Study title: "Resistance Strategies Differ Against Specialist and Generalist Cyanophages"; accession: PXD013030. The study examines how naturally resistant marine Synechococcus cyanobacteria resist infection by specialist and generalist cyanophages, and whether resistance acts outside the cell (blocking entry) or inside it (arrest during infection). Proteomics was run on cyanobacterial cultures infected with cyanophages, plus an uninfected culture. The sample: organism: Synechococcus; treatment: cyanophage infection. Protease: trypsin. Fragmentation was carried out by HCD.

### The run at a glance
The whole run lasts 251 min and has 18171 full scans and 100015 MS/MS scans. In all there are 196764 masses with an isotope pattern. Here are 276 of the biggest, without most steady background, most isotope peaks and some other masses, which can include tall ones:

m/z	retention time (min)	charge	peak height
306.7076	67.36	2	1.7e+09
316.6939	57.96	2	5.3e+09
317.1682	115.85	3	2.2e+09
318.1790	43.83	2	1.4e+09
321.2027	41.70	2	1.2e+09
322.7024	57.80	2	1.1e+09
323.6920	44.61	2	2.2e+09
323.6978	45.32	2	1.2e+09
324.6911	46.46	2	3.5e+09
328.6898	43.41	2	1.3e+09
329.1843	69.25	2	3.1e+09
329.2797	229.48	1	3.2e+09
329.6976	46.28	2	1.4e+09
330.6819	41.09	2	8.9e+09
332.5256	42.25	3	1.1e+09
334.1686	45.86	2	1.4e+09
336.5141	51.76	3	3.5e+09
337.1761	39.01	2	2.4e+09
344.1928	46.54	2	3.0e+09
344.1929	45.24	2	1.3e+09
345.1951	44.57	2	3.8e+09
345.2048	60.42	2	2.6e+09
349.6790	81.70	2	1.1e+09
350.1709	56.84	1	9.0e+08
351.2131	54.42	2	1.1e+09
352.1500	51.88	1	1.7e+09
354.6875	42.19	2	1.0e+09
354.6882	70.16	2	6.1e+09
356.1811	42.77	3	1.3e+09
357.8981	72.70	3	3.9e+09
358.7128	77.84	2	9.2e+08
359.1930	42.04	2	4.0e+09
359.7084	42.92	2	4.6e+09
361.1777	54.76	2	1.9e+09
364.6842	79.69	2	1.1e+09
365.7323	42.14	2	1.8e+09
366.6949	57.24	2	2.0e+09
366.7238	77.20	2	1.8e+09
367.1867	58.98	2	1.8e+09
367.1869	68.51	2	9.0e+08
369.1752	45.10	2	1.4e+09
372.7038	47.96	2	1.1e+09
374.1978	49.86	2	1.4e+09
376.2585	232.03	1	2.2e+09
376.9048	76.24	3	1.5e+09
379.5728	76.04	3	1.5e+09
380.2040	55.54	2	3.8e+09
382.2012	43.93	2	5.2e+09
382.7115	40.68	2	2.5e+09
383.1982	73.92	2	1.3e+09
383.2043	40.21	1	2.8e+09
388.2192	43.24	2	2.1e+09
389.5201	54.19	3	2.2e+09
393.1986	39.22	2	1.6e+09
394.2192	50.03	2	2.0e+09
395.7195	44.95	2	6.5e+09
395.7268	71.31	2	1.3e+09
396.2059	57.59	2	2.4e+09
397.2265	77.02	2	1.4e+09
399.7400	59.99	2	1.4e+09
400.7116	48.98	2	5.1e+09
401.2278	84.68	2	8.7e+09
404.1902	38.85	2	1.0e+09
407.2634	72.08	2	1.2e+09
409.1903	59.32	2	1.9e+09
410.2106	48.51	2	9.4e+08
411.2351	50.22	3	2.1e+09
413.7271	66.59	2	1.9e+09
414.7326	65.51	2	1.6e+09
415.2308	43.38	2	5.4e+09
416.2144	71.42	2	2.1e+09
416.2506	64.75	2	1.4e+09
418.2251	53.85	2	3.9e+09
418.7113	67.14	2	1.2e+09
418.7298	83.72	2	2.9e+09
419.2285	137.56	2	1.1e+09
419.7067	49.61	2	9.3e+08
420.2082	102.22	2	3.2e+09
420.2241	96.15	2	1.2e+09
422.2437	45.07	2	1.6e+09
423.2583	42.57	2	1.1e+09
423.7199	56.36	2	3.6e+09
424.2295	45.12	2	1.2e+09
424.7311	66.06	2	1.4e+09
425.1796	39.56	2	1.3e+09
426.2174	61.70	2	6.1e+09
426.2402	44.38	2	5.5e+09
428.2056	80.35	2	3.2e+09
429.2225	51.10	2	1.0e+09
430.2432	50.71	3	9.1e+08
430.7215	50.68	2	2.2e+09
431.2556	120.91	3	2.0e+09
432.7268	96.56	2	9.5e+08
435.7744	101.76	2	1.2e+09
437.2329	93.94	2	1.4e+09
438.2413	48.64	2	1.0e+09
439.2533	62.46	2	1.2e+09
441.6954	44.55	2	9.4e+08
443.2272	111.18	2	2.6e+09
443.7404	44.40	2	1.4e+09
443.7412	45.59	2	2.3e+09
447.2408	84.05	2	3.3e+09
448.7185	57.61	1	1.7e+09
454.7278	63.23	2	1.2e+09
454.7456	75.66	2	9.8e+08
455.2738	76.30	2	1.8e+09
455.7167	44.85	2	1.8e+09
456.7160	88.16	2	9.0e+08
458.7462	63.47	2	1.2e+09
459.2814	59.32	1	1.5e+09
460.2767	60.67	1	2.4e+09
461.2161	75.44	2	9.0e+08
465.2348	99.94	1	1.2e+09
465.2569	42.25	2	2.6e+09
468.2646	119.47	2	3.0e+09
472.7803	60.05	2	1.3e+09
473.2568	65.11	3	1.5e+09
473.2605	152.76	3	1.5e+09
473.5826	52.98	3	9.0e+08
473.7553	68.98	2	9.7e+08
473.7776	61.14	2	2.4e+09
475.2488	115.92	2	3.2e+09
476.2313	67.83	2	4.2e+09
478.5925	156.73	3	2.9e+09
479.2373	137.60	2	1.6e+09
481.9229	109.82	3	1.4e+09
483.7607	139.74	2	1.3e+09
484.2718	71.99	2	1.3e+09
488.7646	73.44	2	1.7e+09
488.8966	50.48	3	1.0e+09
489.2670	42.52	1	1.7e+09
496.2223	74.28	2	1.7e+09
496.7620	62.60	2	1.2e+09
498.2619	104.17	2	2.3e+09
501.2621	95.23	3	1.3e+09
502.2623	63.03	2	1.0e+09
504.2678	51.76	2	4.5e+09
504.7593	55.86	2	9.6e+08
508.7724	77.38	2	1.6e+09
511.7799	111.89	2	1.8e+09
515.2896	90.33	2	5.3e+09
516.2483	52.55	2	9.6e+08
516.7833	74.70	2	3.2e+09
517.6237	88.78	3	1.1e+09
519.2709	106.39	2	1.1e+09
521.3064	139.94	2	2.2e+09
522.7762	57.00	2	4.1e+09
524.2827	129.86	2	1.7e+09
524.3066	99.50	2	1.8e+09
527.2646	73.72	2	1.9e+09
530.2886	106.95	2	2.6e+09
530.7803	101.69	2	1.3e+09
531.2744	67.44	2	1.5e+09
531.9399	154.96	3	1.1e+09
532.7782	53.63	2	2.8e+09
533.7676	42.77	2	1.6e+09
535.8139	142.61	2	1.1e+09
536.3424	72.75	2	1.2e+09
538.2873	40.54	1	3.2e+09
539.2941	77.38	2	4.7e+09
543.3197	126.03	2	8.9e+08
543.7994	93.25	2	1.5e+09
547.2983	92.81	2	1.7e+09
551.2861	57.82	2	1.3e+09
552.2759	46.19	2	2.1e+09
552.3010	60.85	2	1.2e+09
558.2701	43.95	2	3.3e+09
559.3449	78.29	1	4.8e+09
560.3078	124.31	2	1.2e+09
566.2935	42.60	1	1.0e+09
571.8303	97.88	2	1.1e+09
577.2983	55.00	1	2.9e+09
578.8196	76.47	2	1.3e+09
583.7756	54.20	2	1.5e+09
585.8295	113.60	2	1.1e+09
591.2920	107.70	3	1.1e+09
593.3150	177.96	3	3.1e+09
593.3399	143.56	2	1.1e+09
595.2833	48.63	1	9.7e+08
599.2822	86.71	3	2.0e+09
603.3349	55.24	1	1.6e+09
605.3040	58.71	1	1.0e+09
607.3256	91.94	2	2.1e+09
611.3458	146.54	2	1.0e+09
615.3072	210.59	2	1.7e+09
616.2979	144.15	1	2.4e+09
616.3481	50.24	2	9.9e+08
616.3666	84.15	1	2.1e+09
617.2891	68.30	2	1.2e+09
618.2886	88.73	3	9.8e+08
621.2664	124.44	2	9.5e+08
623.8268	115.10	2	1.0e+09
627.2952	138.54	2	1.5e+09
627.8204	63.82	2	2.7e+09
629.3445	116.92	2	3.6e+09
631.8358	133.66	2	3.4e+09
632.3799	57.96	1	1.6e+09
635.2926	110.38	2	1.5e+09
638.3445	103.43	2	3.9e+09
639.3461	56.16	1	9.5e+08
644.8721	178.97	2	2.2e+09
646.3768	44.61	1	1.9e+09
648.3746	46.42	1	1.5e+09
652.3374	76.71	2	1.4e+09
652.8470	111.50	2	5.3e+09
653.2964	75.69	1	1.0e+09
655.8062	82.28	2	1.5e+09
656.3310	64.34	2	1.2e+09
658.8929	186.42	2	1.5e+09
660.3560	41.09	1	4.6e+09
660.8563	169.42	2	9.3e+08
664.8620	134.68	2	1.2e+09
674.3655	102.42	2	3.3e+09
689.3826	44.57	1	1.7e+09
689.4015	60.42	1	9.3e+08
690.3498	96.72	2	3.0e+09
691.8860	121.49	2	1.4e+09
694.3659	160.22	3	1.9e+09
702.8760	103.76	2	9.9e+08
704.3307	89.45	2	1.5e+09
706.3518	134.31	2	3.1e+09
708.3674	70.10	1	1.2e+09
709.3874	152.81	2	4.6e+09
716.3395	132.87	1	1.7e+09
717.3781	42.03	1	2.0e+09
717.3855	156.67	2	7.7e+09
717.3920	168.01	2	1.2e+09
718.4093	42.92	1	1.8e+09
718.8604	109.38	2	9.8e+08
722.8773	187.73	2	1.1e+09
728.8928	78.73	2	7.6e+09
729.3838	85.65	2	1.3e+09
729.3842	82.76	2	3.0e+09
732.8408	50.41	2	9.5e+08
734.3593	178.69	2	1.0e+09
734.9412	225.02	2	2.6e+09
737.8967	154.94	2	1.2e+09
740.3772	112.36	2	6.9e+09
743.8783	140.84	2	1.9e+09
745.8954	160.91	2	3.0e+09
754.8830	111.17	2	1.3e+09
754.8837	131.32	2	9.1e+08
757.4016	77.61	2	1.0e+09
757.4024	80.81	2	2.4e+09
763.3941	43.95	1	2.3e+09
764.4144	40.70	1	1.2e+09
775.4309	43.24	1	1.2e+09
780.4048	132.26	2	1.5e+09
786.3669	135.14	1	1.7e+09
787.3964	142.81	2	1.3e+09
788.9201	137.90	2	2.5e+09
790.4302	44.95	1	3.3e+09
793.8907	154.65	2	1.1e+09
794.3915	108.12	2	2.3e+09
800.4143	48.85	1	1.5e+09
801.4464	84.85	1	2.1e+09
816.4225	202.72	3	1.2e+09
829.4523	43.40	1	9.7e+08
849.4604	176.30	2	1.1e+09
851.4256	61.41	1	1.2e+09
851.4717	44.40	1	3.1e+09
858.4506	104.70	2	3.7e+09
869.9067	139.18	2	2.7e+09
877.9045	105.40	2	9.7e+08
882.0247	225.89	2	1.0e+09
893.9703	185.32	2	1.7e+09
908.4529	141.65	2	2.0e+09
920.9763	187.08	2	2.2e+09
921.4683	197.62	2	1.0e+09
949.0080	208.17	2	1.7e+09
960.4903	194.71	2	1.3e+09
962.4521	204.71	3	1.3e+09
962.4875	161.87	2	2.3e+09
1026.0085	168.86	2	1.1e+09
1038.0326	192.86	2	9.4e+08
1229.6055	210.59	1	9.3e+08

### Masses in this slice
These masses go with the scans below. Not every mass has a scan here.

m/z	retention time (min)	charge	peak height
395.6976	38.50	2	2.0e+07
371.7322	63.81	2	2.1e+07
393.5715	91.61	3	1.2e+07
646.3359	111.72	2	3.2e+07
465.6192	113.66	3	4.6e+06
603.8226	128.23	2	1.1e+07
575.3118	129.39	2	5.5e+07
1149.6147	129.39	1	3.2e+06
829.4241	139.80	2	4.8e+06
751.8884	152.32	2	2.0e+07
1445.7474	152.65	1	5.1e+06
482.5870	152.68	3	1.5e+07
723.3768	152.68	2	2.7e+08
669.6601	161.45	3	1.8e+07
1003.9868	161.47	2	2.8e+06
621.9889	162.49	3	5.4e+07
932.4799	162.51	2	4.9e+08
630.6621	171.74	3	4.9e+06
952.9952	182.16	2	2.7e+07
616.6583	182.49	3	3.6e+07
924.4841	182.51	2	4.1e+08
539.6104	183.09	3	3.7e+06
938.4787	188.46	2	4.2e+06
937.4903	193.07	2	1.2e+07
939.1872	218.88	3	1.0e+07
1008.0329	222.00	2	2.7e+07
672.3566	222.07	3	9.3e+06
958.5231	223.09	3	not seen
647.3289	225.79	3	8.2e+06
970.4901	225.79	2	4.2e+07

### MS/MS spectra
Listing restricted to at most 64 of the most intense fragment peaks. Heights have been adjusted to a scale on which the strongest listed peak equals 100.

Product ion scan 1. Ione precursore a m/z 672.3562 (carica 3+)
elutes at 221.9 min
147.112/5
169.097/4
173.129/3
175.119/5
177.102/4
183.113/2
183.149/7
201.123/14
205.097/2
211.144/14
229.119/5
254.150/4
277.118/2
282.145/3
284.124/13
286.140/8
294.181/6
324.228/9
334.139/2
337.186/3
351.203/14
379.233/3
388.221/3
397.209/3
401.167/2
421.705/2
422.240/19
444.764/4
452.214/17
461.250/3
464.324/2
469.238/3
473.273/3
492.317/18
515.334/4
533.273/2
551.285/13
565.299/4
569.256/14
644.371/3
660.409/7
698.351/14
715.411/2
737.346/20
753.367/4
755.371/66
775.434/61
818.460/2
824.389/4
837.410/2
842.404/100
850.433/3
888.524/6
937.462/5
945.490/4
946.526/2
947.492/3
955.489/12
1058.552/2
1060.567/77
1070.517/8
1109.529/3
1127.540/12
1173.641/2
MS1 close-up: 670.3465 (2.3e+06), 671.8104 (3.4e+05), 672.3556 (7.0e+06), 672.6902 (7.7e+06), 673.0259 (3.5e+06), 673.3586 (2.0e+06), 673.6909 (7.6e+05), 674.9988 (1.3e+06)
Labelled peaks: 147.112 y1 +K; 294.181 y2 +F; 351.203 y3 +G; 422.240 y4 +A; 551.285 y5 +E; 698.351 y6 +F; 755.371 y7 +G; 842.404 y8 +S; 421.705 y8^2; 955.489 y9 +L; 1070.517 y10 +D; 1127.540 y11 +G; 211.144 b2 +IP; 324.228 b3 +I; 492.317 b5 +PA; 660.409 b7 +PA; 775.434 b8 +D; 888.524 b9 +L; 1060.567 b11 +GD; 1173.641 b12 +L; 533.273 y5-H2O; 824.389 y8-H2O; 469.238 y9-H2O^2; 1109.529 y11-H2O; 753.367 y15-H2O^2; 837.410 y17-H2O^2; 183.149 a2; 464.324 a5; 169.097 internal-PA; 173.129 internal-LS-CO; 177.102 internal-GF-CO; 183.113 internal-LS-H2O; 201.123 internal-LS; 205.097 internal-GF; 229.119 internal-DL; 277.118 internal-FE; 284.124 internal-PAD; 286.140 internal-DLG; 334.139 internal-GFE; 337.186 internal-PAPA; 379.233 internal-PIPA; 397.209 internal-PADL; 401.167 internal-DLGD; 452.214 internal-PAPAD; 565.299 internal-PAPADL; 569.256 internal-PADLGD
Match: IPIPAPADLGDLSGFEAGFK (high, 99%)

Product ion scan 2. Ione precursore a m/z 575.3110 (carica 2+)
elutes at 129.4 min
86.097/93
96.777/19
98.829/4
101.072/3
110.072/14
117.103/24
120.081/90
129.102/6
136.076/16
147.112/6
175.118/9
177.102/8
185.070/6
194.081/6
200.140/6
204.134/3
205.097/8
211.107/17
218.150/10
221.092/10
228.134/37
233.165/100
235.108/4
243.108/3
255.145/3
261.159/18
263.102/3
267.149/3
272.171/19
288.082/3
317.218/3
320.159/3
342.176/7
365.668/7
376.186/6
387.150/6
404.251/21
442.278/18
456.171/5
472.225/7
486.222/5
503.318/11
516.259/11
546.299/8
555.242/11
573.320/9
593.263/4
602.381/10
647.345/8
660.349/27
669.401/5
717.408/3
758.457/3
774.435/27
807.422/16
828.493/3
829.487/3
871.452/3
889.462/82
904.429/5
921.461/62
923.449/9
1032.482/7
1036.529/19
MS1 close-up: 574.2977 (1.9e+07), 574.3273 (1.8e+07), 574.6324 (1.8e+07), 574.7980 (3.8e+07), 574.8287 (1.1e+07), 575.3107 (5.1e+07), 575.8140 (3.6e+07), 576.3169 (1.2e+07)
Labelled peaks: 147.112 y1 +K; 218.150 y2 +A; 317.218 y3 +V; 404.251 y4 +S; 503.318 y5 +V; 602.381 y6 +V; 717.408 y7 +D; 774.435 y8 +G; 889.462 y9 +D; 1036.529 y10 +F; 261.159 b2 +LF; 376.186 b3 +D; 129.102 y1-H2O; 200.140 y2-H2O; 871.452 y9-H2O; 233.165 a2; 235.108 internal-FD-CO; 263.102 internal-FD; 288.082 internal-DGD; 387.150 internal-DGDV; 86.097 imm L/I; 120.081 imm F
Match: LFDGDVVSVAK (high, 99%)
Likely co-fragmented peptide: VQNFSMGLPR/2 at m/z 574.80, with 175.118 y1; 228.134 b2; 272.171 y2; 342.176 b3; 442.278 y4; 573.320 y5; 660.349 y6; 807.422 y7; 921.461 y8

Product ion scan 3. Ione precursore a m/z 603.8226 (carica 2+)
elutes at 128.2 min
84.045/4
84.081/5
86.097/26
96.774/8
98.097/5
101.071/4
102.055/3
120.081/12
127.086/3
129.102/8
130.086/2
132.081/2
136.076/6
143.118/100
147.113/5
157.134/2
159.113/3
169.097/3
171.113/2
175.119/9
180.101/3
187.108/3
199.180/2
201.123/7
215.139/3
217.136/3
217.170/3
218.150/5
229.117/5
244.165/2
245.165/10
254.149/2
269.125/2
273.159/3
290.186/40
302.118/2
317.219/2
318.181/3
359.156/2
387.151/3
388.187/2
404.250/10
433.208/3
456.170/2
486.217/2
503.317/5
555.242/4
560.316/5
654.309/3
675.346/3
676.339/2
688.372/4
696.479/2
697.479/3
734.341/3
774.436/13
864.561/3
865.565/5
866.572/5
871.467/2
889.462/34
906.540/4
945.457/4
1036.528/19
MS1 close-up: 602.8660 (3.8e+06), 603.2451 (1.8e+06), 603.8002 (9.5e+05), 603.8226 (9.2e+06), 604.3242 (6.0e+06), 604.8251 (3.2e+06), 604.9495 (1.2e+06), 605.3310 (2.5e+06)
Compared with scan 2, this peptide measures about 57.02 Da heavier. The peaks in common include that scan's y1, y2, y3, y4, y5, y8, y9 and y10. Moved by the same mass: that scan's b2 to 318.181, b3 to 433.208.
Labelled peaks: 147.113 y1 +K; 218.150 y2 +A; 317.219 y3 +V; 404.250 y4 +S; 503.317 y5 +V; 774.436 y8 +GDV; 889.462 y9 +D; 1036.528 y10 +F; 171.113 b1 +(+57.02)-L; 318.181 b2 +F; 433.208 b3 +D; 129.102 y1-H2O; 130.086 y1-NH3; 201.123 y2-NH3; 143.118 a1; 290.186 a2; 159.113 internal-VS-CO; 169.097 internal-VS-H2O; 187.108 internal-VS; 387.151 internal-DGDV; 84.081 imm K-NH3; 86.097 imm L/I; 120.081 imm F
Match: (+57.02)-LFDGDVVSVAK (fairly high, 90%)

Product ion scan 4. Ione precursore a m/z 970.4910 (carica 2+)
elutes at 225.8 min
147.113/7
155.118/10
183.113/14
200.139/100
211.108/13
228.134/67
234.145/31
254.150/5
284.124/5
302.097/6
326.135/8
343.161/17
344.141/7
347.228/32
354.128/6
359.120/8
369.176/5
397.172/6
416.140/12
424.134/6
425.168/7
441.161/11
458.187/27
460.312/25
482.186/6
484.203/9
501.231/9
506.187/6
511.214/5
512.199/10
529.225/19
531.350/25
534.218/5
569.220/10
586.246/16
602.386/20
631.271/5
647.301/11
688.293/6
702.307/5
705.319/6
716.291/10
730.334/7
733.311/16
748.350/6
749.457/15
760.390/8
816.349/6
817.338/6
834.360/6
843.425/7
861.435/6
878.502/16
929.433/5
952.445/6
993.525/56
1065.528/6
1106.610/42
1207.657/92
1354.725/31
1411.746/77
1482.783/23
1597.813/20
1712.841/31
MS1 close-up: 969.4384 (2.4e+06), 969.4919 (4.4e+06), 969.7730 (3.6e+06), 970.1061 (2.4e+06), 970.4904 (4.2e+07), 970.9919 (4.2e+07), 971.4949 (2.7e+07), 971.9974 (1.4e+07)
Labelled peaks: 147.113 y1 +K; 234.145 y2 +S; 347.228 y3 +L; 460.312 y4 +L; 531.350 y5 +A; 602.386 y6 +A; 749.457 y7 +F; 878.502 y8 +E; 993.525 y9 +D; 1106.610 y10 +I; 1207.657 y11 +T; 1354.725 y12 +F; 1411.746 y13 +G; 1482.783 y14 +A; 1597.813 y15 +D; 1712.841 y16 +D; 228.134 b2 +NL; 343.161 b3 +D; 458.187 b4 +D; 529.225 b5 +A; 586.246 b6 +G; 733.311 b7 +F; 834.360 b8 +T; 211.108 b2-NH3; 326.135 b3-NH3; 441.161 b4-NH3; 511.214 b5-H2O; 512.199 b5-NH3; 569.220 b6-NH3; 716.291 b7-NH3; 816.349 b8-H2O; 817.338 b8-NH3; 929.433 b9-H2O; 200.139 a2; 501.231 a5; 705.319 a7; 302.097 internal-DDA; 359.120 internal-DDAG
Match: NLDDAGFTIDEFAALLSK (high, 99%)

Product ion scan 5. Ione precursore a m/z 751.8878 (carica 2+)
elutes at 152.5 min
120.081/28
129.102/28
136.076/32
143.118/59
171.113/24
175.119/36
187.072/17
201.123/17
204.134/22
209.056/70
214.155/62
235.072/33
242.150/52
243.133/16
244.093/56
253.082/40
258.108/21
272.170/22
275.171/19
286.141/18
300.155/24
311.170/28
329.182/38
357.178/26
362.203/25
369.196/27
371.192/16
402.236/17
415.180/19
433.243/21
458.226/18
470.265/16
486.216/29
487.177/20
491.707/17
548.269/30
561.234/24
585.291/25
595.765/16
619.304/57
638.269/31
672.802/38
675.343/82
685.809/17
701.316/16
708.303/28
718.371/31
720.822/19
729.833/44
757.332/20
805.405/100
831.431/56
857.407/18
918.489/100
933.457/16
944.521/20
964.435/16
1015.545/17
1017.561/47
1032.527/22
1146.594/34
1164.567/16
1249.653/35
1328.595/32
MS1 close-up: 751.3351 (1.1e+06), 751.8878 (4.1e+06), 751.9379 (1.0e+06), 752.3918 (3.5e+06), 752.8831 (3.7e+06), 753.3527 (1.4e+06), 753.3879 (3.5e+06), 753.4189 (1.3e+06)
Labelled peaks: -
Match: not identified

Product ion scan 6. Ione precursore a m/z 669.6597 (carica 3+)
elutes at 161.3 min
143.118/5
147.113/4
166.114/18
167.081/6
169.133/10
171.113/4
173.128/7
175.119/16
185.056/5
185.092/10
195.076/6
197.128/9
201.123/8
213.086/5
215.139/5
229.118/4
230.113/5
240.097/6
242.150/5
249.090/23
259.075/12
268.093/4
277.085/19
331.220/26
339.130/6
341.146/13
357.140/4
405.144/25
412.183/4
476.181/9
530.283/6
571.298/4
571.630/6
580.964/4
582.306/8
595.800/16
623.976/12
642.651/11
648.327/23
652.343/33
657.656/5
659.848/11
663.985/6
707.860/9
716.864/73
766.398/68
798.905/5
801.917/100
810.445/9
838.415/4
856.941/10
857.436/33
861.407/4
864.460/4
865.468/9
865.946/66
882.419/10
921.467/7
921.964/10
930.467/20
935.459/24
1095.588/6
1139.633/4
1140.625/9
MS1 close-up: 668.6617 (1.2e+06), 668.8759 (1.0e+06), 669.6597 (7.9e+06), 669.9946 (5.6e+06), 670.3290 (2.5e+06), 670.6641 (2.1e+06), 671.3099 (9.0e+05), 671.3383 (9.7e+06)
Labelled peaks: 175.119 y1 +R; 331.220 y2 +R; 166.114 y2^2; 530.283 y9^2; 595.800 y10^2 +M; 652.343 y11^2 +L; 716.864 y12^2 +E; 766.398 y13^2 +V; 801.917 y14^2 +A; 865.946 y15^2 +Q; 930.467 y16^2 +E; 277.085 b2 +M(+15.99)E; 405.144 b3 +Q; 476.181 b4 +A; 571.298 y5-NH3; 707.860 y12-H2O^2; 856.941 y15-H2O^2; 857.436 y15-NH3^2; 921.467 y16-H2O^2; 213.086 b2-CH4SO; 259.075 b2-H2O; 341.146 b3-CH4SO; 412.183 b4-CH4SO; 249.090 a2; 648.327 prec-CH4SO^3; 663.985 prec-NH3^3; 143.118 internal-AV-CO; 171.113 internal-AV; 197.128 internal-TL-H2O; 201.123 internal-VE-CO; 215.139 internal-TL; 229.118 internal-VE; 921.964 y16-H2O^2 13C
Match: M(+15.99)EQAVELMQETLAADRR (high, 99%)

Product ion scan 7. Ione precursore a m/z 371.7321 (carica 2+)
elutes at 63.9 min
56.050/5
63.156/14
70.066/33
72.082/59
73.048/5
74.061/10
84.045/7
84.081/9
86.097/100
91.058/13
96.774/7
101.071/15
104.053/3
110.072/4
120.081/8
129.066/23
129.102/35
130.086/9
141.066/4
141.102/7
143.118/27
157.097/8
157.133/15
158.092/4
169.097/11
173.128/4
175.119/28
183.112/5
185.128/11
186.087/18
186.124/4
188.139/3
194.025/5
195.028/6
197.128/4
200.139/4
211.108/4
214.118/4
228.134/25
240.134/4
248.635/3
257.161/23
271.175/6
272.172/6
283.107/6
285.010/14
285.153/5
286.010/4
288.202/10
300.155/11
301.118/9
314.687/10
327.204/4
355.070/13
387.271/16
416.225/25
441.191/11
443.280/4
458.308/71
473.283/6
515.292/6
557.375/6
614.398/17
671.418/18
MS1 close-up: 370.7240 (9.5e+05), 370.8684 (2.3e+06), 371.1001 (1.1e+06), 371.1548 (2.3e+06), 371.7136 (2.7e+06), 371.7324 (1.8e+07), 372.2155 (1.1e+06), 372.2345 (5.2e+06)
Labelled peaks: 175.119 y1 +R; 288.202 y2 +I; 387.271 y3 +V; 557.375 y5 +LG; 614.398 y6 +G; 129.066 b1 +(+57.02)-A; 186.087 b2 +G; 101.071 a1; 158.092 a2; 271.175 a3; 228.134 internal-GLG; 327.204 internal-GLGV; 72.082 imm V; 86.097 imm L/I
Match: (+57.02)-AGLGVIR (medium, 80%)

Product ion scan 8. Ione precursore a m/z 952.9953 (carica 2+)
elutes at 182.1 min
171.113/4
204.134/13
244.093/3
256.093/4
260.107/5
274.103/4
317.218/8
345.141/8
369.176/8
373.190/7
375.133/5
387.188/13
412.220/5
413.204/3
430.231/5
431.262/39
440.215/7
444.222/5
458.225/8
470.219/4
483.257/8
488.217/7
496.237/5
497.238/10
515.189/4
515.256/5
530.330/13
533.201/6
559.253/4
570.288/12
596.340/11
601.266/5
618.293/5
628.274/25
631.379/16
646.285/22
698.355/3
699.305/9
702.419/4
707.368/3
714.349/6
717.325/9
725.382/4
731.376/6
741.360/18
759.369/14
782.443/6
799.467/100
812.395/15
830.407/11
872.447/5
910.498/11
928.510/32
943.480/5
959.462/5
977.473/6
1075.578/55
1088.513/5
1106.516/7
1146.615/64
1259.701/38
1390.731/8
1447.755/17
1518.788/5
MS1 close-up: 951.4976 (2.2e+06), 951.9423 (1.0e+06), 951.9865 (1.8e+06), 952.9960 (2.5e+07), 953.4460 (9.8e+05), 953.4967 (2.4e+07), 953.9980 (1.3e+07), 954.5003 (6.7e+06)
Labelled peaks: -
Match: unidentified

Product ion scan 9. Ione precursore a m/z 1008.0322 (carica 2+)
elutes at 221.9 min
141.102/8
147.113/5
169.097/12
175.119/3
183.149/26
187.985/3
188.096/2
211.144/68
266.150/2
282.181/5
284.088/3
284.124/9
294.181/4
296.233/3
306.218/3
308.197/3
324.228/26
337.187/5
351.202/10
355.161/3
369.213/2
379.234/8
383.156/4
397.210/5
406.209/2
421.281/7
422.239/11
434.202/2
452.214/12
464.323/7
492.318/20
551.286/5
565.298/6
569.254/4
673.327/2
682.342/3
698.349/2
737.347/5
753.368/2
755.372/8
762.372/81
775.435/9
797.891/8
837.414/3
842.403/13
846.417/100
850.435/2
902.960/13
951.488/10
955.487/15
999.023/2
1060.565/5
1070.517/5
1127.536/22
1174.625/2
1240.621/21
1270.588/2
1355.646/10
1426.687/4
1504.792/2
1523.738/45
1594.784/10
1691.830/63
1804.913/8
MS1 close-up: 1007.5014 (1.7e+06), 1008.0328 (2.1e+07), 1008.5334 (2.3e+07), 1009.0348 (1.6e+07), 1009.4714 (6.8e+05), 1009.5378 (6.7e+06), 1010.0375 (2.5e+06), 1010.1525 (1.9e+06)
The same neutral mass as scan 1, in a different charge state and at about the same time. Recurring here: scan 1's y4, y5, y6, y7, y8, y9, y10 and y11.
Labelled peaks: 147.113 y1 +K; 294.181 y2 +F; 351.202 y3 +G; 422.239 y4 +A; 551.286 y5 +E; 698.349 y6 +F; 755.372 y7 +G; 842.403 y8 +S; 955.487 y9 +L; 1070.517 y10 +D; 1127.536 y11 +G; 1240.621 y12 +L; 1355.646 y13 +D; 1426.687 y14 +A; 1523.738 y15 +P; 762.372 y15^2; 1594.784 y16 +A; 797.891 y16^2; 1691.830 y17 +P; 846.417 y17^2; 1804.913 y18 +I; 902.960 y18^2; 951.488 y19^2 +P; 211.144 b2 +IP; 324.228 b3 +I; 421.281 b4 +P; 492.318 b5 +A; 775.435 b8 +PAD; 1060.565 b11 +LGD; 753.368 y15-H2O^2; 837.414 y17-H2O^2; 306.218 b3-H2O; 183.149 a2; 296.233 a3; 464.323 a5; 999.023 prec-H2O^2; 141.102 internal-PA-CO; 169.097 internal-PA; 266.150 internal-PAP; 282.181 internal-IPA; 284.124 internal-PAD; 308.197 internal-PIP; 337.187 internal-PAPA; 355.161 internal-APAD; 379.234 internal-PIPA; 397.210 internal-PADL; 452.214 internal-PAPAD; 565.298 internal-PAPADL; 569.254 internal-PADLGD
Match: IPIPAPADLGDLSGFEAGFK (high, 99%)

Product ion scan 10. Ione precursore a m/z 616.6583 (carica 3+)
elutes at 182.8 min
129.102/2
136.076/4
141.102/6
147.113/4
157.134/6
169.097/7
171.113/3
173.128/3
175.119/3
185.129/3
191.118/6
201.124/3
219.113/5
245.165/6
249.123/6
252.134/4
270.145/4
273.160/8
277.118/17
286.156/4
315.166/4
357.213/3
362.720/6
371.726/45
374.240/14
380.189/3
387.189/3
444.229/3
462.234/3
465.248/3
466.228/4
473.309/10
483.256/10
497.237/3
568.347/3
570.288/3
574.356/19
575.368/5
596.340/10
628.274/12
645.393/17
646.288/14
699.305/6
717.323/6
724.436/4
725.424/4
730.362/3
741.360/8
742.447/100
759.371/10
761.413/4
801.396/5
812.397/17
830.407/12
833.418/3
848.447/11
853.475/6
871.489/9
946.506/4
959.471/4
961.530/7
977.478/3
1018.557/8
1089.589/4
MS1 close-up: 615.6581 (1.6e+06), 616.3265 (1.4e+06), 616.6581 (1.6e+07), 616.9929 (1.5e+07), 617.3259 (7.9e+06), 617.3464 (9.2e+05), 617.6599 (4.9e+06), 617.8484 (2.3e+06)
Labelled peaks: 147.113 y1 +K; 374.240 y3 +NI; 473.309 y4 +V; 574.356 y5 +T; 645.393 y6 +A; 742.447 y7 +P; 371.726 y7^2; 871.489 y8 +E; 1018.557 y9 +F; 1089.589 y10 +A; 171.113 b2 +LG; 387.189 b4 +TD; 646.288 b7 +AGM; 759.371 b8 +L; 830.407 b9 +A; 977.478 b10 +F; 129.102 y1-H2O; 357.213 y3-NH3; 724.436 y7-H2O; 725.424 y7-NH3; 362.720 y7-H2O^2; 853.475 y8-H2O; 497.237 b6-H2O; 628.274 b7-H2O; 741.360 b8-H2O; 812.397 b9-H2O; 959.471 b10-H2O; 141.102 internal-PA-CO; 157.134 internal-LA-CO; 169.097 internal-PA; 173.128 internal-TV-CO; 185.129 internal-LA; 191.118 internal-AF-CO; 201.124 internal-TV; 219.113 internal-AF; 249.123 internal-FE-CO; 252.134 internal-PAT-H2O; 270.145 internal-PAT; 277.118 internal-FE; 315.166 internal-TVN; 483.256 internal-PATVN; 596.340 internal-PATVNI
Match: LGTDAGMLAFEPATVNIK (high, 99%)

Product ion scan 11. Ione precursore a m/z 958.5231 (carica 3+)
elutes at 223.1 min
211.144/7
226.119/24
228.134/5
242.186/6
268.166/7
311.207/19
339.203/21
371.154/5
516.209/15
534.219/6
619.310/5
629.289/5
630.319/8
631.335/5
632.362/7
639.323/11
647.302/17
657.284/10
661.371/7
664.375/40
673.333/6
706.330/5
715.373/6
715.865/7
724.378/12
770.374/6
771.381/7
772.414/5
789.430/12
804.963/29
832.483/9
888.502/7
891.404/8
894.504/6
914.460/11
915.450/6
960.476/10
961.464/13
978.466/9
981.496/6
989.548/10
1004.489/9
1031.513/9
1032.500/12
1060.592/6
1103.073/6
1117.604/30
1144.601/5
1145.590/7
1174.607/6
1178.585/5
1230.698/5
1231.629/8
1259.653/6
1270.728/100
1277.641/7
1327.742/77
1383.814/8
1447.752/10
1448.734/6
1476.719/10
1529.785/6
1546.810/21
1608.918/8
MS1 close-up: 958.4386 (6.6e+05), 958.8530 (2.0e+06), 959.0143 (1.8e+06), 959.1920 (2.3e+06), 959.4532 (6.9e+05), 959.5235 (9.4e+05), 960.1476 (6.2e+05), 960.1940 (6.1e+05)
Labelled peaks: 661.371 y6; 789.430 y7 +Q; 888.502 y8 +V; 989.548 y9 +T; 1060.592 y10 +A; 1117.604 y11 +G; 1230.698 y12 +I; 1327.742 y13 +P; 664.375 y13^2; 1277.641 b11; 639.323 b11^2; 1447.752 b13 +LG; 724.378 b13^2; 1546.810 b14 +V; 630.319 b11-H2O^2; 715.373 b13-H2O^2; 715.865 b13-NH3^2; 1529.785 b14-NH3; 268.166 internal-PIG; 339.203 internal-PIGA
Match: VLNGLK(+58.01)ETYNSLGVPIGATVQAIQAMK (very low, 35%)

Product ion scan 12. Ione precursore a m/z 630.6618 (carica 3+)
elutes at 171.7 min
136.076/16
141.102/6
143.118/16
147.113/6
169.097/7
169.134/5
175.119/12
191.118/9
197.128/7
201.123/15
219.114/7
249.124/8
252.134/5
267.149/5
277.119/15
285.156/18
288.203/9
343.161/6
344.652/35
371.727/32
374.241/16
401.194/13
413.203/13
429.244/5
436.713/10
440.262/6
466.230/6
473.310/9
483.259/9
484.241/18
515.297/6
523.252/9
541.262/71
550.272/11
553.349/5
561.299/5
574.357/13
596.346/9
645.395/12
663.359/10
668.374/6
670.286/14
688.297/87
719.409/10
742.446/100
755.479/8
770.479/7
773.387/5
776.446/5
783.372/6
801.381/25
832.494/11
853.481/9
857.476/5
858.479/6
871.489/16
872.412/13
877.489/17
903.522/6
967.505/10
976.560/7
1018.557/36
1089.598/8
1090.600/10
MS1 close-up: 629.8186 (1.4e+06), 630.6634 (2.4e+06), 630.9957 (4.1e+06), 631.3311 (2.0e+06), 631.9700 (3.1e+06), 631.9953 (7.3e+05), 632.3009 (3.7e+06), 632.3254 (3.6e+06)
Relative to scan 10, this peptide measures about 42.01 Da heavier. The peaks in common include that scan's y4, y5, y6, y7, y7^2, y8, y9 and y10. Shifted by that mass: that scan's b7 to 688.297, b8 to 801.381, b9 to 872.412.
Labelled peaks: 147.113 y1 +K; 374.241 y3 +NI; 473.310 y4 +V; 574.357 y5 +T; 645.395 y6 +A; 742.446 y7 +P; 371.727 y7^2; 871.489 y8 +E; 1018.557 y9 +F; 1089.598 y10 +A; 197.128 b2 +(+26.02)-LG; 413.203 b4 +TD; 484.241 b5 +A; 541.262 b6 +G; 688.297 b7 +M(+15.99); 801.381 b8 +L; 872.412 b9 +A; 853.481 y8-H2O; 466.230 b5-H2O; 523.252 b6-H2O; 670.286 b7-H2O; 783.372 b8-H2O; 169.134 a2; 773.387 a8; 141.102 internal-PA-CO; 169.097 internal-PA; 191.118 internal-AF-CO; 201.123 internal-TV; 219.114 internal-AF; 249.124 internal-FE-CO; 277.119 internal-FE; 483.259 internal-PATVN; 1090.600 y10 13C
Match: (+26.02)-LGTDAGM(+15.99)LAFEPATVNIK (medium, 80%)

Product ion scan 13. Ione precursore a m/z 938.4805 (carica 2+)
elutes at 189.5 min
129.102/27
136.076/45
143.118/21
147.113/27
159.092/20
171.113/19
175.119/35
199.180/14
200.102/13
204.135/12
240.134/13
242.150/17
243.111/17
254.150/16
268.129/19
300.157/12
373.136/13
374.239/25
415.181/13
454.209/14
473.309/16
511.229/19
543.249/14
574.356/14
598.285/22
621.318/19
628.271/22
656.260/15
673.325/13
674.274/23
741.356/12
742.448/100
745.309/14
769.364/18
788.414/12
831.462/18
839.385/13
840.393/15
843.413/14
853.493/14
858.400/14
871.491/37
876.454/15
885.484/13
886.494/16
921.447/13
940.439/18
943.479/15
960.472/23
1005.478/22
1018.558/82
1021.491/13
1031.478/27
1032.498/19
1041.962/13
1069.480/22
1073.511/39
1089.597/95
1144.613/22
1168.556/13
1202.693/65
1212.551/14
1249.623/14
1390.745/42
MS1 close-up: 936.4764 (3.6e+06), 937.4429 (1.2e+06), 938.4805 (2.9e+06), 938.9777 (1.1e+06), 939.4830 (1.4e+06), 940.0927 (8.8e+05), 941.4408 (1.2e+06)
Against scan 10, this peptide measures about 27.99 Da heavier. The peaks in common include that scan's y1, y3, y4, y5, y7, y8, y9 and y10. Shifted by that mass: that scan's b4 to 415.181, b7 to 674.274, b9 to 858.400, b10 to 1005.478.
Labelled peaks: 147.113 y1 +K; 374.239 y3 +NI; 473.309 y4 +V; 574.356 y5 +T; 742.448 y7 +PA; 871.491 y8 +E; 1018.558 y9 +F; 1089.597 y10 +A; 1202.693 y11 +L; 1390.745 y13 +GM; 171.113 b2 +LG; 300.157 b3 +T(+27.99); 415.181 b4 +D; 543.249 b6 +AG; 674.274 b7 +M; 858.400 b9 +LA; 1005.478 b10 +F; 129.102 y1-H2O; 769.364 b8-H2O; 840.393 b9-H2O; 143.118 a2; 373.136 internal-GT(+27.99)DA
Match: LGT(+27.99)DAGMLAFEPATVNIK (fairly high, 85%)

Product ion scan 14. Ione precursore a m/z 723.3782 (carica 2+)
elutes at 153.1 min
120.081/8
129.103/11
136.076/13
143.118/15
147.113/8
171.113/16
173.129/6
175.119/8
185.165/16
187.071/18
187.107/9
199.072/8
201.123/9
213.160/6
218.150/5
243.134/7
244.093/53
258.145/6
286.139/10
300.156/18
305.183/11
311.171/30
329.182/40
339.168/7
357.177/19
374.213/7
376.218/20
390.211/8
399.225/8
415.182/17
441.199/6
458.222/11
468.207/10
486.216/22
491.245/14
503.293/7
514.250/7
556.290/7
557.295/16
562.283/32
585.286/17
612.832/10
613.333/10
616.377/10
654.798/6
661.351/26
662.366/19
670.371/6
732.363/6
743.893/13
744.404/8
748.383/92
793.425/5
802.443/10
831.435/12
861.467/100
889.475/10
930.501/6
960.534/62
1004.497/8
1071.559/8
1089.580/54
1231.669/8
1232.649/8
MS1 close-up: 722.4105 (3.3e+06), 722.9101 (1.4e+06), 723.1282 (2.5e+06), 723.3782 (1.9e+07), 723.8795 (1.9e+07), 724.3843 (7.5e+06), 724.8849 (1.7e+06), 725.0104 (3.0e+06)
Labelled peaks: 147.113 y1 +K; 218.150 y2 +A; 305.183 y3 +S; 376.218 y4 +A; 491.245 y5 +D; 562.283 y6 +A; 661.351 y7 +V; 748.383 y8 +S; 861.467 y9 +L; 960.534 y10 +V; 1089.580 y11 +E; 187.071 b2 +AD; 244.093 b3 +G; 357.177 b4 +L; 486.216 b5 +E; 585.286 b6 +V; 129.103 y1-H2O; 201.123 y2-NH3; 1071.559 y11-H2O; 339.168 b4-H2O; 468.207 b5-H2O; 329.182 a4; 458.222 a5; 557.295 a6; 143.118 internal-GL-CO; 171.113 internal-GL; 185.165 internal-VL-CO; 187.107 internal-SV; 213.160 internal-VL; 243.134 internal-LE; 258.145 internal-SVA; 286.139 internal-DGL; 300.156 internal-GLE; 399.225 internal-GLEV; 415.182 internal-DGLE
Match: ADGLEVLSVADASAK (high, 99%)

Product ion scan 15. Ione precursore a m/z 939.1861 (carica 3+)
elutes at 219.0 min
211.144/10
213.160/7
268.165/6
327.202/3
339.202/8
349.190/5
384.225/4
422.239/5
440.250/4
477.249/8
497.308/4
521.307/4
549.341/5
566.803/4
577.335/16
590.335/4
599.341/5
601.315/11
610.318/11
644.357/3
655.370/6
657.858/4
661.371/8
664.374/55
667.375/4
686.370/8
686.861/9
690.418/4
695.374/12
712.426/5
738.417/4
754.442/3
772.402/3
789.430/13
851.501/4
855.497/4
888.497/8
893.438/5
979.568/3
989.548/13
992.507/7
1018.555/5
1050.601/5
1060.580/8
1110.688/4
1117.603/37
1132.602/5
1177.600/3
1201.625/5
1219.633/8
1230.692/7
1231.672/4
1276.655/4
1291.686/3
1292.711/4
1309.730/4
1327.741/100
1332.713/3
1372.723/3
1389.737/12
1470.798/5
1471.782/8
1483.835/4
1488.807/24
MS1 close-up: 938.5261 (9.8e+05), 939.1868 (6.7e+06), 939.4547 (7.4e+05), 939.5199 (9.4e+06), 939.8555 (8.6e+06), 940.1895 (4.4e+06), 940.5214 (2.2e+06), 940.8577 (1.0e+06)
Labelled peaks: 349.190 y3 +AMK; 477.249 y4 +Q; 590.335 y5 +I; 661.371 y6 +A; 789.430 y7 +Q; 888.497 y8 +V; 989.548 y9 +T; 1060.580 y10 +A; 1117.603 y11 +G; 1230.692 y12 +I; 1327.741 y13 +P; 664.374 y13^2; 1483.835 y15 +GV; 213.160 b2 +VL; 327.202 b3 +N; 384.225 b4 +G; 497.308 b5 +L; 754.442 b7 +KE; 855.497 b8 +T; 1018.555 b9 +Y; 1132.602 b10 +N; 566.803 b10^2; 1219.633 b11 +S; 610.318 b11^2; 1332.713 b12 +L; 1389.737 b13 +G; 695.374 b13^2; 1488.807 b14 +V; 772.402 y7-NH3; 1309.730 y13-H2O; 655.370 y13-H2O^2; 1201.625 b11-H2O; 601.315 b11-H2O^2; 657.858 b12-H2O^2; 1372.723 b13-NH3; 686.370 b13-H2O^2; 686.861 b13-NH3^2; 1470.798 b14-H2O; 1471.782 b14-NH3; 211.144 internal-PI; 268.165 internal-PIG; 339.202 internal-PIGA; 440.250 internal-PIGAT
Match: VLNGLKETYNSLGVPIGATVQAIQAMK (high, 99%)

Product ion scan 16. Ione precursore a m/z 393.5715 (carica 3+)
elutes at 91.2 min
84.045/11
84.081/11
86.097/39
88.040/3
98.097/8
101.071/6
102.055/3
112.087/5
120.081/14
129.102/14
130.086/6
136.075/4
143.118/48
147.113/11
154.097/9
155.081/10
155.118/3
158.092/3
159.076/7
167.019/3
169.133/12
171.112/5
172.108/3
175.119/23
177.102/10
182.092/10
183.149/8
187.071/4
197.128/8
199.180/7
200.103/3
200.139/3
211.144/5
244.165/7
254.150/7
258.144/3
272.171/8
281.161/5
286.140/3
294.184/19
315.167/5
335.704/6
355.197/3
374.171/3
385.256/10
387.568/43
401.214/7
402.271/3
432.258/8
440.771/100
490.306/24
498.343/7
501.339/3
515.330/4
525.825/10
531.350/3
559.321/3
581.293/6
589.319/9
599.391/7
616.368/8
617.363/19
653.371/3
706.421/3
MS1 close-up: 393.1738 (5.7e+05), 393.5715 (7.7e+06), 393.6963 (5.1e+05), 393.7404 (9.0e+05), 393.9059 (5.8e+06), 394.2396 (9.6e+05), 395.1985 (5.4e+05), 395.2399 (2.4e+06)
Labelled peaks: 175.119 y1 +R; 401.214 y3 +PE; 335.704 y5^2 +LR; 440.771 y7^2 +PL; 294.184 y7^3; 490.306 y8^2 +V; 525.825 y9^2 +A; 200.103 b2 +QA; 158.092 y1-NH3; 653.371 y5-NH3; 432.258 y7-NH3^2; 182.092 b2-H2O; 281.161 b3-H2O; 101.071 a1; 172.108 a2; 387.568 prec-H2O^3; 143.118 internal-AV-CO; 169.133 internal-VP-CO; 171.112 internal-AV; 183.149 internal-PL-CO; 197.128 internal-VP; 211.144 internal-PL; 706.421 internal-PLLRPE; 84.045 imm E-H2O; 86.097 imm L/I; 102.055 imm E; 112.087 imm R-NH3
Match: QAVPLLRPER (high, 99%)

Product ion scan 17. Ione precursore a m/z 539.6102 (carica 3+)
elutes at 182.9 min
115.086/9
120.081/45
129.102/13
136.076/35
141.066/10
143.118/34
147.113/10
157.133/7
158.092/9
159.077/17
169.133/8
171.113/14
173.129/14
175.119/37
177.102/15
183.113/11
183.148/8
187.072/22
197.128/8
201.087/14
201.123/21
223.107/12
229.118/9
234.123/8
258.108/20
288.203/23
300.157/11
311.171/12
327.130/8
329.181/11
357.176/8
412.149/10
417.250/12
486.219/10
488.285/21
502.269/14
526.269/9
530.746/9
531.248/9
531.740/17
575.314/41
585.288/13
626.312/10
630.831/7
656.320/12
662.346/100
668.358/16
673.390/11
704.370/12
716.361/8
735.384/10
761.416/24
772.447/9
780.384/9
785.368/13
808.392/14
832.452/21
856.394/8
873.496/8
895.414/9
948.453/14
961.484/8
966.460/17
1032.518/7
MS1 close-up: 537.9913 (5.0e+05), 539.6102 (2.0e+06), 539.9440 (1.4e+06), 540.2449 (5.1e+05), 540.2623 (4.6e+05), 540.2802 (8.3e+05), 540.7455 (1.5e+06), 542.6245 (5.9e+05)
Labelled peaks: 175.119 y1 +R; 288.203 y2 +L; 417.250 y3 +E; 488.285 y4 +A; 575.314 y5 +S; 662.346 y6 +S; 761.416 y7 +V; 832.452 y8 +A; 630.831 y12^2; 187.072 b2 +AD; 258.108 b3 +A; 357.176 b4 +V; 486.219 b5 +E; 585.288 b6 +V; 656.320 b7 +A; 785.368 b8 +E; 158.092 y1-NH3; 159.077 a2; 329.181 a4; 143.118 internal-AV-CO; 171.113 internal-AV; 201.087 internal-AE; 201.123 internal-VE-CO; 229.118 internal-VE; 300.157 internal-AVE
Match: ADAVEVAEAVSSAELR (high, 99%)

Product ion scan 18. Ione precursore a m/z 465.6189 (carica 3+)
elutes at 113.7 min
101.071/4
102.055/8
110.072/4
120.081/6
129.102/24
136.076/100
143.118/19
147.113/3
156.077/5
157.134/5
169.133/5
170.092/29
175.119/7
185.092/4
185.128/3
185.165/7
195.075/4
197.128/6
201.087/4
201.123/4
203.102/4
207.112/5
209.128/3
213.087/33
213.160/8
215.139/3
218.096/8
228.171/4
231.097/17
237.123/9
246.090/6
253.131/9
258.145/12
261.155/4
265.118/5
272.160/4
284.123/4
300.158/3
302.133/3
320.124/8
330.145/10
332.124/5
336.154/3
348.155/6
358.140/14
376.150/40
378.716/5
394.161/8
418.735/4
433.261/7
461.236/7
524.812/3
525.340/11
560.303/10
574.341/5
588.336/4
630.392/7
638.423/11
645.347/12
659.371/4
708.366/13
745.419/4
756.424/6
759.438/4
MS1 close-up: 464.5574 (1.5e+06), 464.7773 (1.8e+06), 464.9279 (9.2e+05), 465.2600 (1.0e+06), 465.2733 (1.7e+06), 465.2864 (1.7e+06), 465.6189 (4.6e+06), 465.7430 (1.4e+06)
Labelled peaks: 147.113 y1 +K; 461.236 y4 +GEQ; 560.303 y5 +V; 659.371 y6 +V; 756.424 y7 +P; 378.716 y7^2; 525.340 b5; 638.423 b6 +L; 129.102 y1-H2O; 258.145 y2-NH3; 209.128 b2-NH3; 101.071 imm Q; 102.055 imm E
Match: KPISVLPVVGEQK isolated at M+1 (fairly high, 90%)

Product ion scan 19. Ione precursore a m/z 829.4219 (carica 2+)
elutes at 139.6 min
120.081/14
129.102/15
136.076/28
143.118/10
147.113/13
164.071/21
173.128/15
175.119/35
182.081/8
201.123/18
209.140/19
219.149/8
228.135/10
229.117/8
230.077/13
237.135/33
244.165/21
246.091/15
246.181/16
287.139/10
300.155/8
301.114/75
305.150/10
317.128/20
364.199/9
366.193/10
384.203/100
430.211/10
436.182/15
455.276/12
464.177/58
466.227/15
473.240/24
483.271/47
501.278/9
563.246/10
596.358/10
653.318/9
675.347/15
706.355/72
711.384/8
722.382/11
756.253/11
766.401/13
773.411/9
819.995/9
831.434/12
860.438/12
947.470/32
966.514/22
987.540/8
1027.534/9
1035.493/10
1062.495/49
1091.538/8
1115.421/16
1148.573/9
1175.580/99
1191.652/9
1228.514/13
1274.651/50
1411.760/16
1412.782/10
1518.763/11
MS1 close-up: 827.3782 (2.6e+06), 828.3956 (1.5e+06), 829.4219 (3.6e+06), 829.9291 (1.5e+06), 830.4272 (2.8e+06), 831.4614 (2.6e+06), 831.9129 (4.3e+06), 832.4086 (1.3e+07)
Labelled peaks: 175.119 y1 +R; 773.411 y6; 860.438 y7 +S; 947.470 y8 +S; 1062.495 y9 +D; 1175.580 y10 +I; 1274.651 y11 +V; 706.355 y12^2 +H; 384.203 b3 +FVH; 483.271 b4 +V; 596.358 b5 +I; 711.384 b6 +D; 366.193 b3-H2O; 219.149 a2; 455.276 a4; 201.123 internal-ID-CO; 209.140 internal-VH-CO; 229.117 internal-ID; 237.135 internal-VH; 120.081 imm F
Match: FVHVIDSSGNQLWR (fairly high, 90%)

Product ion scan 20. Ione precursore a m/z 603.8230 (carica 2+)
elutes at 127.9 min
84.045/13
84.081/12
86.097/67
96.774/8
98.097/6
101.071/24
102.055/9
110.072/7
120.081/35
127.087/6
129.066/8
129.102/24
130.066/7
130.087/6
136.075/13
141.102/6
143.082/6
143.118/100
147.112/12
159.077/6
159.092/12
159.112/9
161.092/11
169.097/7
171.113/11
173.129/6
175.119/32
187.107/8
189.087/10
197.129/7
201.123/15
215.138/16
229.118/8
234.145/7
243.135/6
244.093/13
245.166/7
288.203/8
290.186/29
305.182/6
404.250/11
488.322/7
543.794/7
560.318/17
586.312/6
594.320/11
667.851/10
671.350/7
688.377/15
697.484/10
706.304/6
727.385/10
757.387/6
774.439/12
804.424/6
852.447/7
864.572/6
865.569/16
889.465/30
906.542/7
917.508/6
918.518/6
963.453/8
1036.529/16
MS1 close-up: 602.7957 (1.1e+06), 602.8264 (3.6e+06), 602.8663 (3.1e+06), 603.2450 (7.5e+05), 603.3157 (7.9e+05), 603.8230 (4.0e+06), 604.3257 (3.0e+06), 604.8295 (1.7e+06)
The same precursor as scan 3 and at about the same time. Shared peaks include that scan's b1, y1, y4, y8, y9 and y10.
Labelled peaks: 147.112 y1 +K; 404.250 y4 +SVA; 774.439 y8; 889.465 y9 +D; 1036.529 y10 +F; 171.113 b1 +(+57.02)-L; 129.102 y1-H2O; 130.087 y1-NH3; 201.123 y2-NH3; 143.118 a1; 290.186 a2; 159.112 internal-VS-CO; 169.097 internal-VS-H2O; 187.107 internal-VS; 84.081 imm K-NH3; 86.097 imm L/I; 120.081 imm F
Match: (+57.02)-LFDGDVVSVAK (fairly high, 85%)

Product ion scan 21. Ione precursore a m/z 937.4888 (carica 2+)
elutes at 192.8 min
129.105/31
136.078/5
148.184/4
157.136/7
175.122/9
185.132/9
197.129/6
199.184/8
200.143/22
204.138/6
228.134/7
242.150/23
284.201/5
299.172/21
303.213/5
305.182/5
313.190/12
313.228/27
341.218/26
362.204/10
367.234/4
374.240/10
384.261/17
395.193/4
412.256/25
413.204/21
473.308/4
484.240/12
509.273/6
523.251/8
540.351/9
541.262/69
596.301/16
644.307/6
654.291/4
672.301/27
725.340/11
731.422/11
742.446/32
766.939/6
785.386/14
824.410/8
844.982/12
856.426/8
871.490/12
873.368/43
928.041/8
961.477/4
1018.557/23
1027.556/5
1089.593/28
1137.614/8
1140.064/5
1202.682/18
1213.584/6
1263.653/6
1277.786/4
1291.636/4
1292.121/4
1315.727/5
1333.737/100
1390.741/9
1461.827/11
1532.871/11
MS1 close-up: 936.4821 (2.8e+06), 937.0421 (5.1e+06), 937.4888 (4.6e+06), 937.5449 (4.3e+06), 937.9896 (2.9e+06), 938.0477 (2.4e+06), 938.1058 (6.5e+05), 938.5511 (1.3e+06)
Against scan 10, the neutral mass is about 26.01 Da heavier. The peaks in common include that scan's y3, y4, y7, y8, y9 and y10. Shifted by that mass: scan 10's b2 to 197.129, b4 to 413.204, b7 to 672.301, b8 to 785.386, b9 to 856.426.
Labelled peaks: 374.240 y3 +NIK; 473.308 y4 +V; 742.446 y7 +PAT; 871.490 y8 +E; 1018.557 y9 +F; 1089.593 y10 +A; 1202.682 y11 +L; 1390.741 y13 +GM; 197.129 b2 +(+26.02)-LG; 413.204 b4 +TD; 484.240 b5 +A; 541.262 b6 +G; 672.301 b7 +M; 785.386 b8 +L; 856.426 b9 +A; 395.193 b4-H2O; 523.251 b6-H2O; 654.291 b7-H2O; 644.307 a7; 228.134 internal-NI
Match: (+26.02)-LGTDAGMLAFEPATVNIK (fairly high, 85%)

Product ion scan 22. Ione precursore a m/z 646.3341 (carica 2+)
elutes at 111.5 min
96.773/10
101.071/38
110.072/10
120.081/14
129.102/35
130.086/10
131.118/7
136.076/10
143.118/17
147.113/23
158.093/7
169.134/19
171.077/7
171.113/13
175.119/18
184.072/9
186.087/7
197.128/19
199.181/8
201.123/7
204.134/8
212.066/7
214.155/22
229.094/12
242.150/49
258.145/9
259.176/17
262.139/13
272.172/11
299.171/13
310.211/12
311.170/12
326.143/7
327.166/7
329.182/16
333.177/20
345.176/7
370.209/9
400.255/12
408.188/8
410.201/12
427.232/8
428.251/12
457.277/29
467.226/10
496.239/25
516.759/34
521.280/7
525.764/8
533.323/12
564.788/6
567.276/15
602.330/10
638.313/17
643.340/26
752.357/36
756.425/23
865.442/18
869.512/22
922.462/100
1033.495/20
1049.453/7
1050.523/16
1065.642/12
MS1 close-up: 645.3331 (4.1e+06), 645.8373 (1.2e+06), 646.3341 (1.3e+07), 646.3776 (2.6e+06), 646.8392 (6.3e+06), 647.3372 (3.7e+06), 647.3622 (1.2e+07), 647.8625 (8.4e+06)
Labelled peaks: 147.113 y1 +K; 262.139 y2 +D; 333.177 y3 +A; 496.239 y4 +Y; 567.276 y5 +A; 638.313 y6 +A; 752.357 y7 +N; 865.442 y8 +L; 922.462 y9 +G; 1050.523 y10 +Q; 525.764 y10^2; 242.150 b3 +AGL; 370.209 b4 +Q; 427.232 b5 +G; 129.102 y1-H2O; 130.086 y1-NH3; 1033.495 y10-NH3; 516.759 y10-H2O^2; 410.201 b5-NH3; 101.071 a2; 214.155 a3; 143.118 internal-GL-CO; 158.093 internal-QG-CO; 171.113 internal-GL; 186.087 internal-QG; 299.171 internal-GLQ; 136.076 imm Y
Match: AGLQGLNAAYADK (high, 99%)

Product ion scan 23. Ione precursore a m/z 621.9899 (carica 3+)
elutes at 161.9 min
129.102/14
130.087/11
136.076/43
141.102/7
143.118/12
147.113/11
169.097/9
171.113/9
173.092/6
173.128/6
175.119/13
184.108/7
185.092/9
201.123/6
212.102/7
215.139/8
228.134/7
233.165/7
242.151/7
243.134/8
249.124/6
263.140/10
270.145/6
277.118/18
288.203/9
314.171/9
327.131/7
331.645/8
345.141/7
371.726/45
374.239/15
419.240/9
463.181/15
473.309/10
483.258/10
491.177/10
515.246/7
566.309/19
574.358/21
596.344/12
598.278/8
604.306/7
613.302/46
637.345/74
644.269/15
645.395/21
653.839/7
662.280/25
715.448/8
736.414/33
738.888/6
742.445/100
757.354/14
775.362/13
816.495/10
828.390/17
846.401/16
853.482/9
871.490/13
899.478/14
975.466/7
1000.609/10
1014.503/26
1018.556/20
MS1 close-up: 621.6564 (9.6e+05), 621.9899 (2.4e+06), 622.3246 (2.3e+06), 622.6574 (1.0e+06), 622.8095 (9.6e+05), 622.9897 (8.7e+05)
Against scan 10, this peptide measures about 15.99 Da heavier. Shared peaks include that scan's y3, y4, y5, y6, y7, y7^2, y8 and y9. Moved by the same mass: scan 10's b7 to 662.280, b8 to 775.362, b9 to 846.401.
Labelled peaks: 147.113 y1 +K; 374.239 y3 +NI; 473.309 y4 +V; 574.358 y5 +T; 645.395 y6 +A; 742.445 y7 +P; 371.726 y7^2; 871.490 y8 +E; 1018.556 y9 +F; 171.113 b2 +LG; 515.246 b6; 662.280 b7 +M(+15.99); 775.362 b8 +L; 846.401 b9 +A; 129.102 y1-H2O; 130.087 y1-NH3; 853.482 y8-H2O; 644.269 b7-H2O; 757.354 b8-H2O; 828.390 b9-H2O; 975.466 b10-H2O; 143.118 a2; 141.102 internal-PA-CO; 169.097 internal-PA; 173.092 internal-AT; 173.128 internal-TV-CO; 201.123 internal-TV; 228.134 internal-NI; 249.124 internal-FE-CO; 270.145 internal-PAT; 277.118 internal-FE; 345.141 internal-GTDA; 483.258 internal-PATVN; 596.344 internal-PATVNI
Match: LGTDAGM(+15.99)LAFEPATVNIK (high, 99%)

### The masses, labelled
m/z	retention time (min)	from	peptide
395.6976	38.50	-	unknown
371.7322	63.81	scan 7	(+57.02)-AGLGVIR (uncertain)
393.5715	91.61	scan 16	QAVPLLRPER
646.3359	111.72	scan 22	AGLQGLNAAYADK
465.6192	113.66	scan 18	KPISVLPVVGEQK isolated at M+1
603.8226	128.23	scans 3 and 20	(+57.02)-LFDGDVVSVAK
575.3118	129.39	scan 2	LFDGDVVSVAK
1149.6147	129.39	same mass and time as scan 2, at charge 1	LFDGDVVSVAK
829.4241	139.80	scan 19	FVHVIDSSGNQLWR
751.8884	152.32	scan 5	unknown
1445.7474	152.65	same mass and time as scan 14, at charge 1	ADGLEVLSVADASAK
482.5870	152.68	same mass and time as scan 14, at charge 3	ADGLEVLSVADASAK
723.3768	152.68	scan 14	ADGLEVLSVADASAK
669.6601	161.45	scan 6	M(+15.99)EQAVELMQETLAADRR
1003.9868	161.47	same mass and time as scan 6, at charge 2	M(+15.99)EQAVELMQETLAADRR
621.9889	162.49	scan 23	LGTDAGM(+15.99)LAFEPATVNIK
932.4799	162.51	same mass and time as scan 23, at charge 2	LGTDAGM(+15.99)LAFEPATVNIK
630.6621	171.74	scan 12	(+26.02)-LGTDAGM(+15.99)LAFEPATVNIK (uncertain)
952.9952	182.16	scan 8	unknown
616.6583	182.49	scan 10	LGTDAGMLAFEPATVNIK
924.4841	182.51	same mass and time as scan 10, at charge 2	LGTDAGMLAFEPATVNIK
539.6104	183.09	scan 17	ADAVEVAEAVSSAELR
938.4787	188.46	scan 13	LGT(+27.99)DAGMLAFEPATVNIK
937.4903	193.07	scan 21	(+26.02)-LGTDAGMLAFEPATVNIK
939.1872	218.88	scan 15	VLNGLKETYNSLGVPIGATVQAIQAMK
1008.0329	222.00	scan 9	IPIPAPADLGDLSGFEAGFK
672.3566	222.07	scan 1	IPIPAPADLGDLSGFEAGFK
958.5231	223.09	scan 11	VLNGLK(+58.01)ETYNSLGVPIGATVQAIQAMK (only a guess)
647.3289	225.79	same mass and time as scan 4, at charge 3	NLDDAGFTIDEFAALLSK
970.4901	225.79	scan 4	NLDDAGFTIDEFAALLSK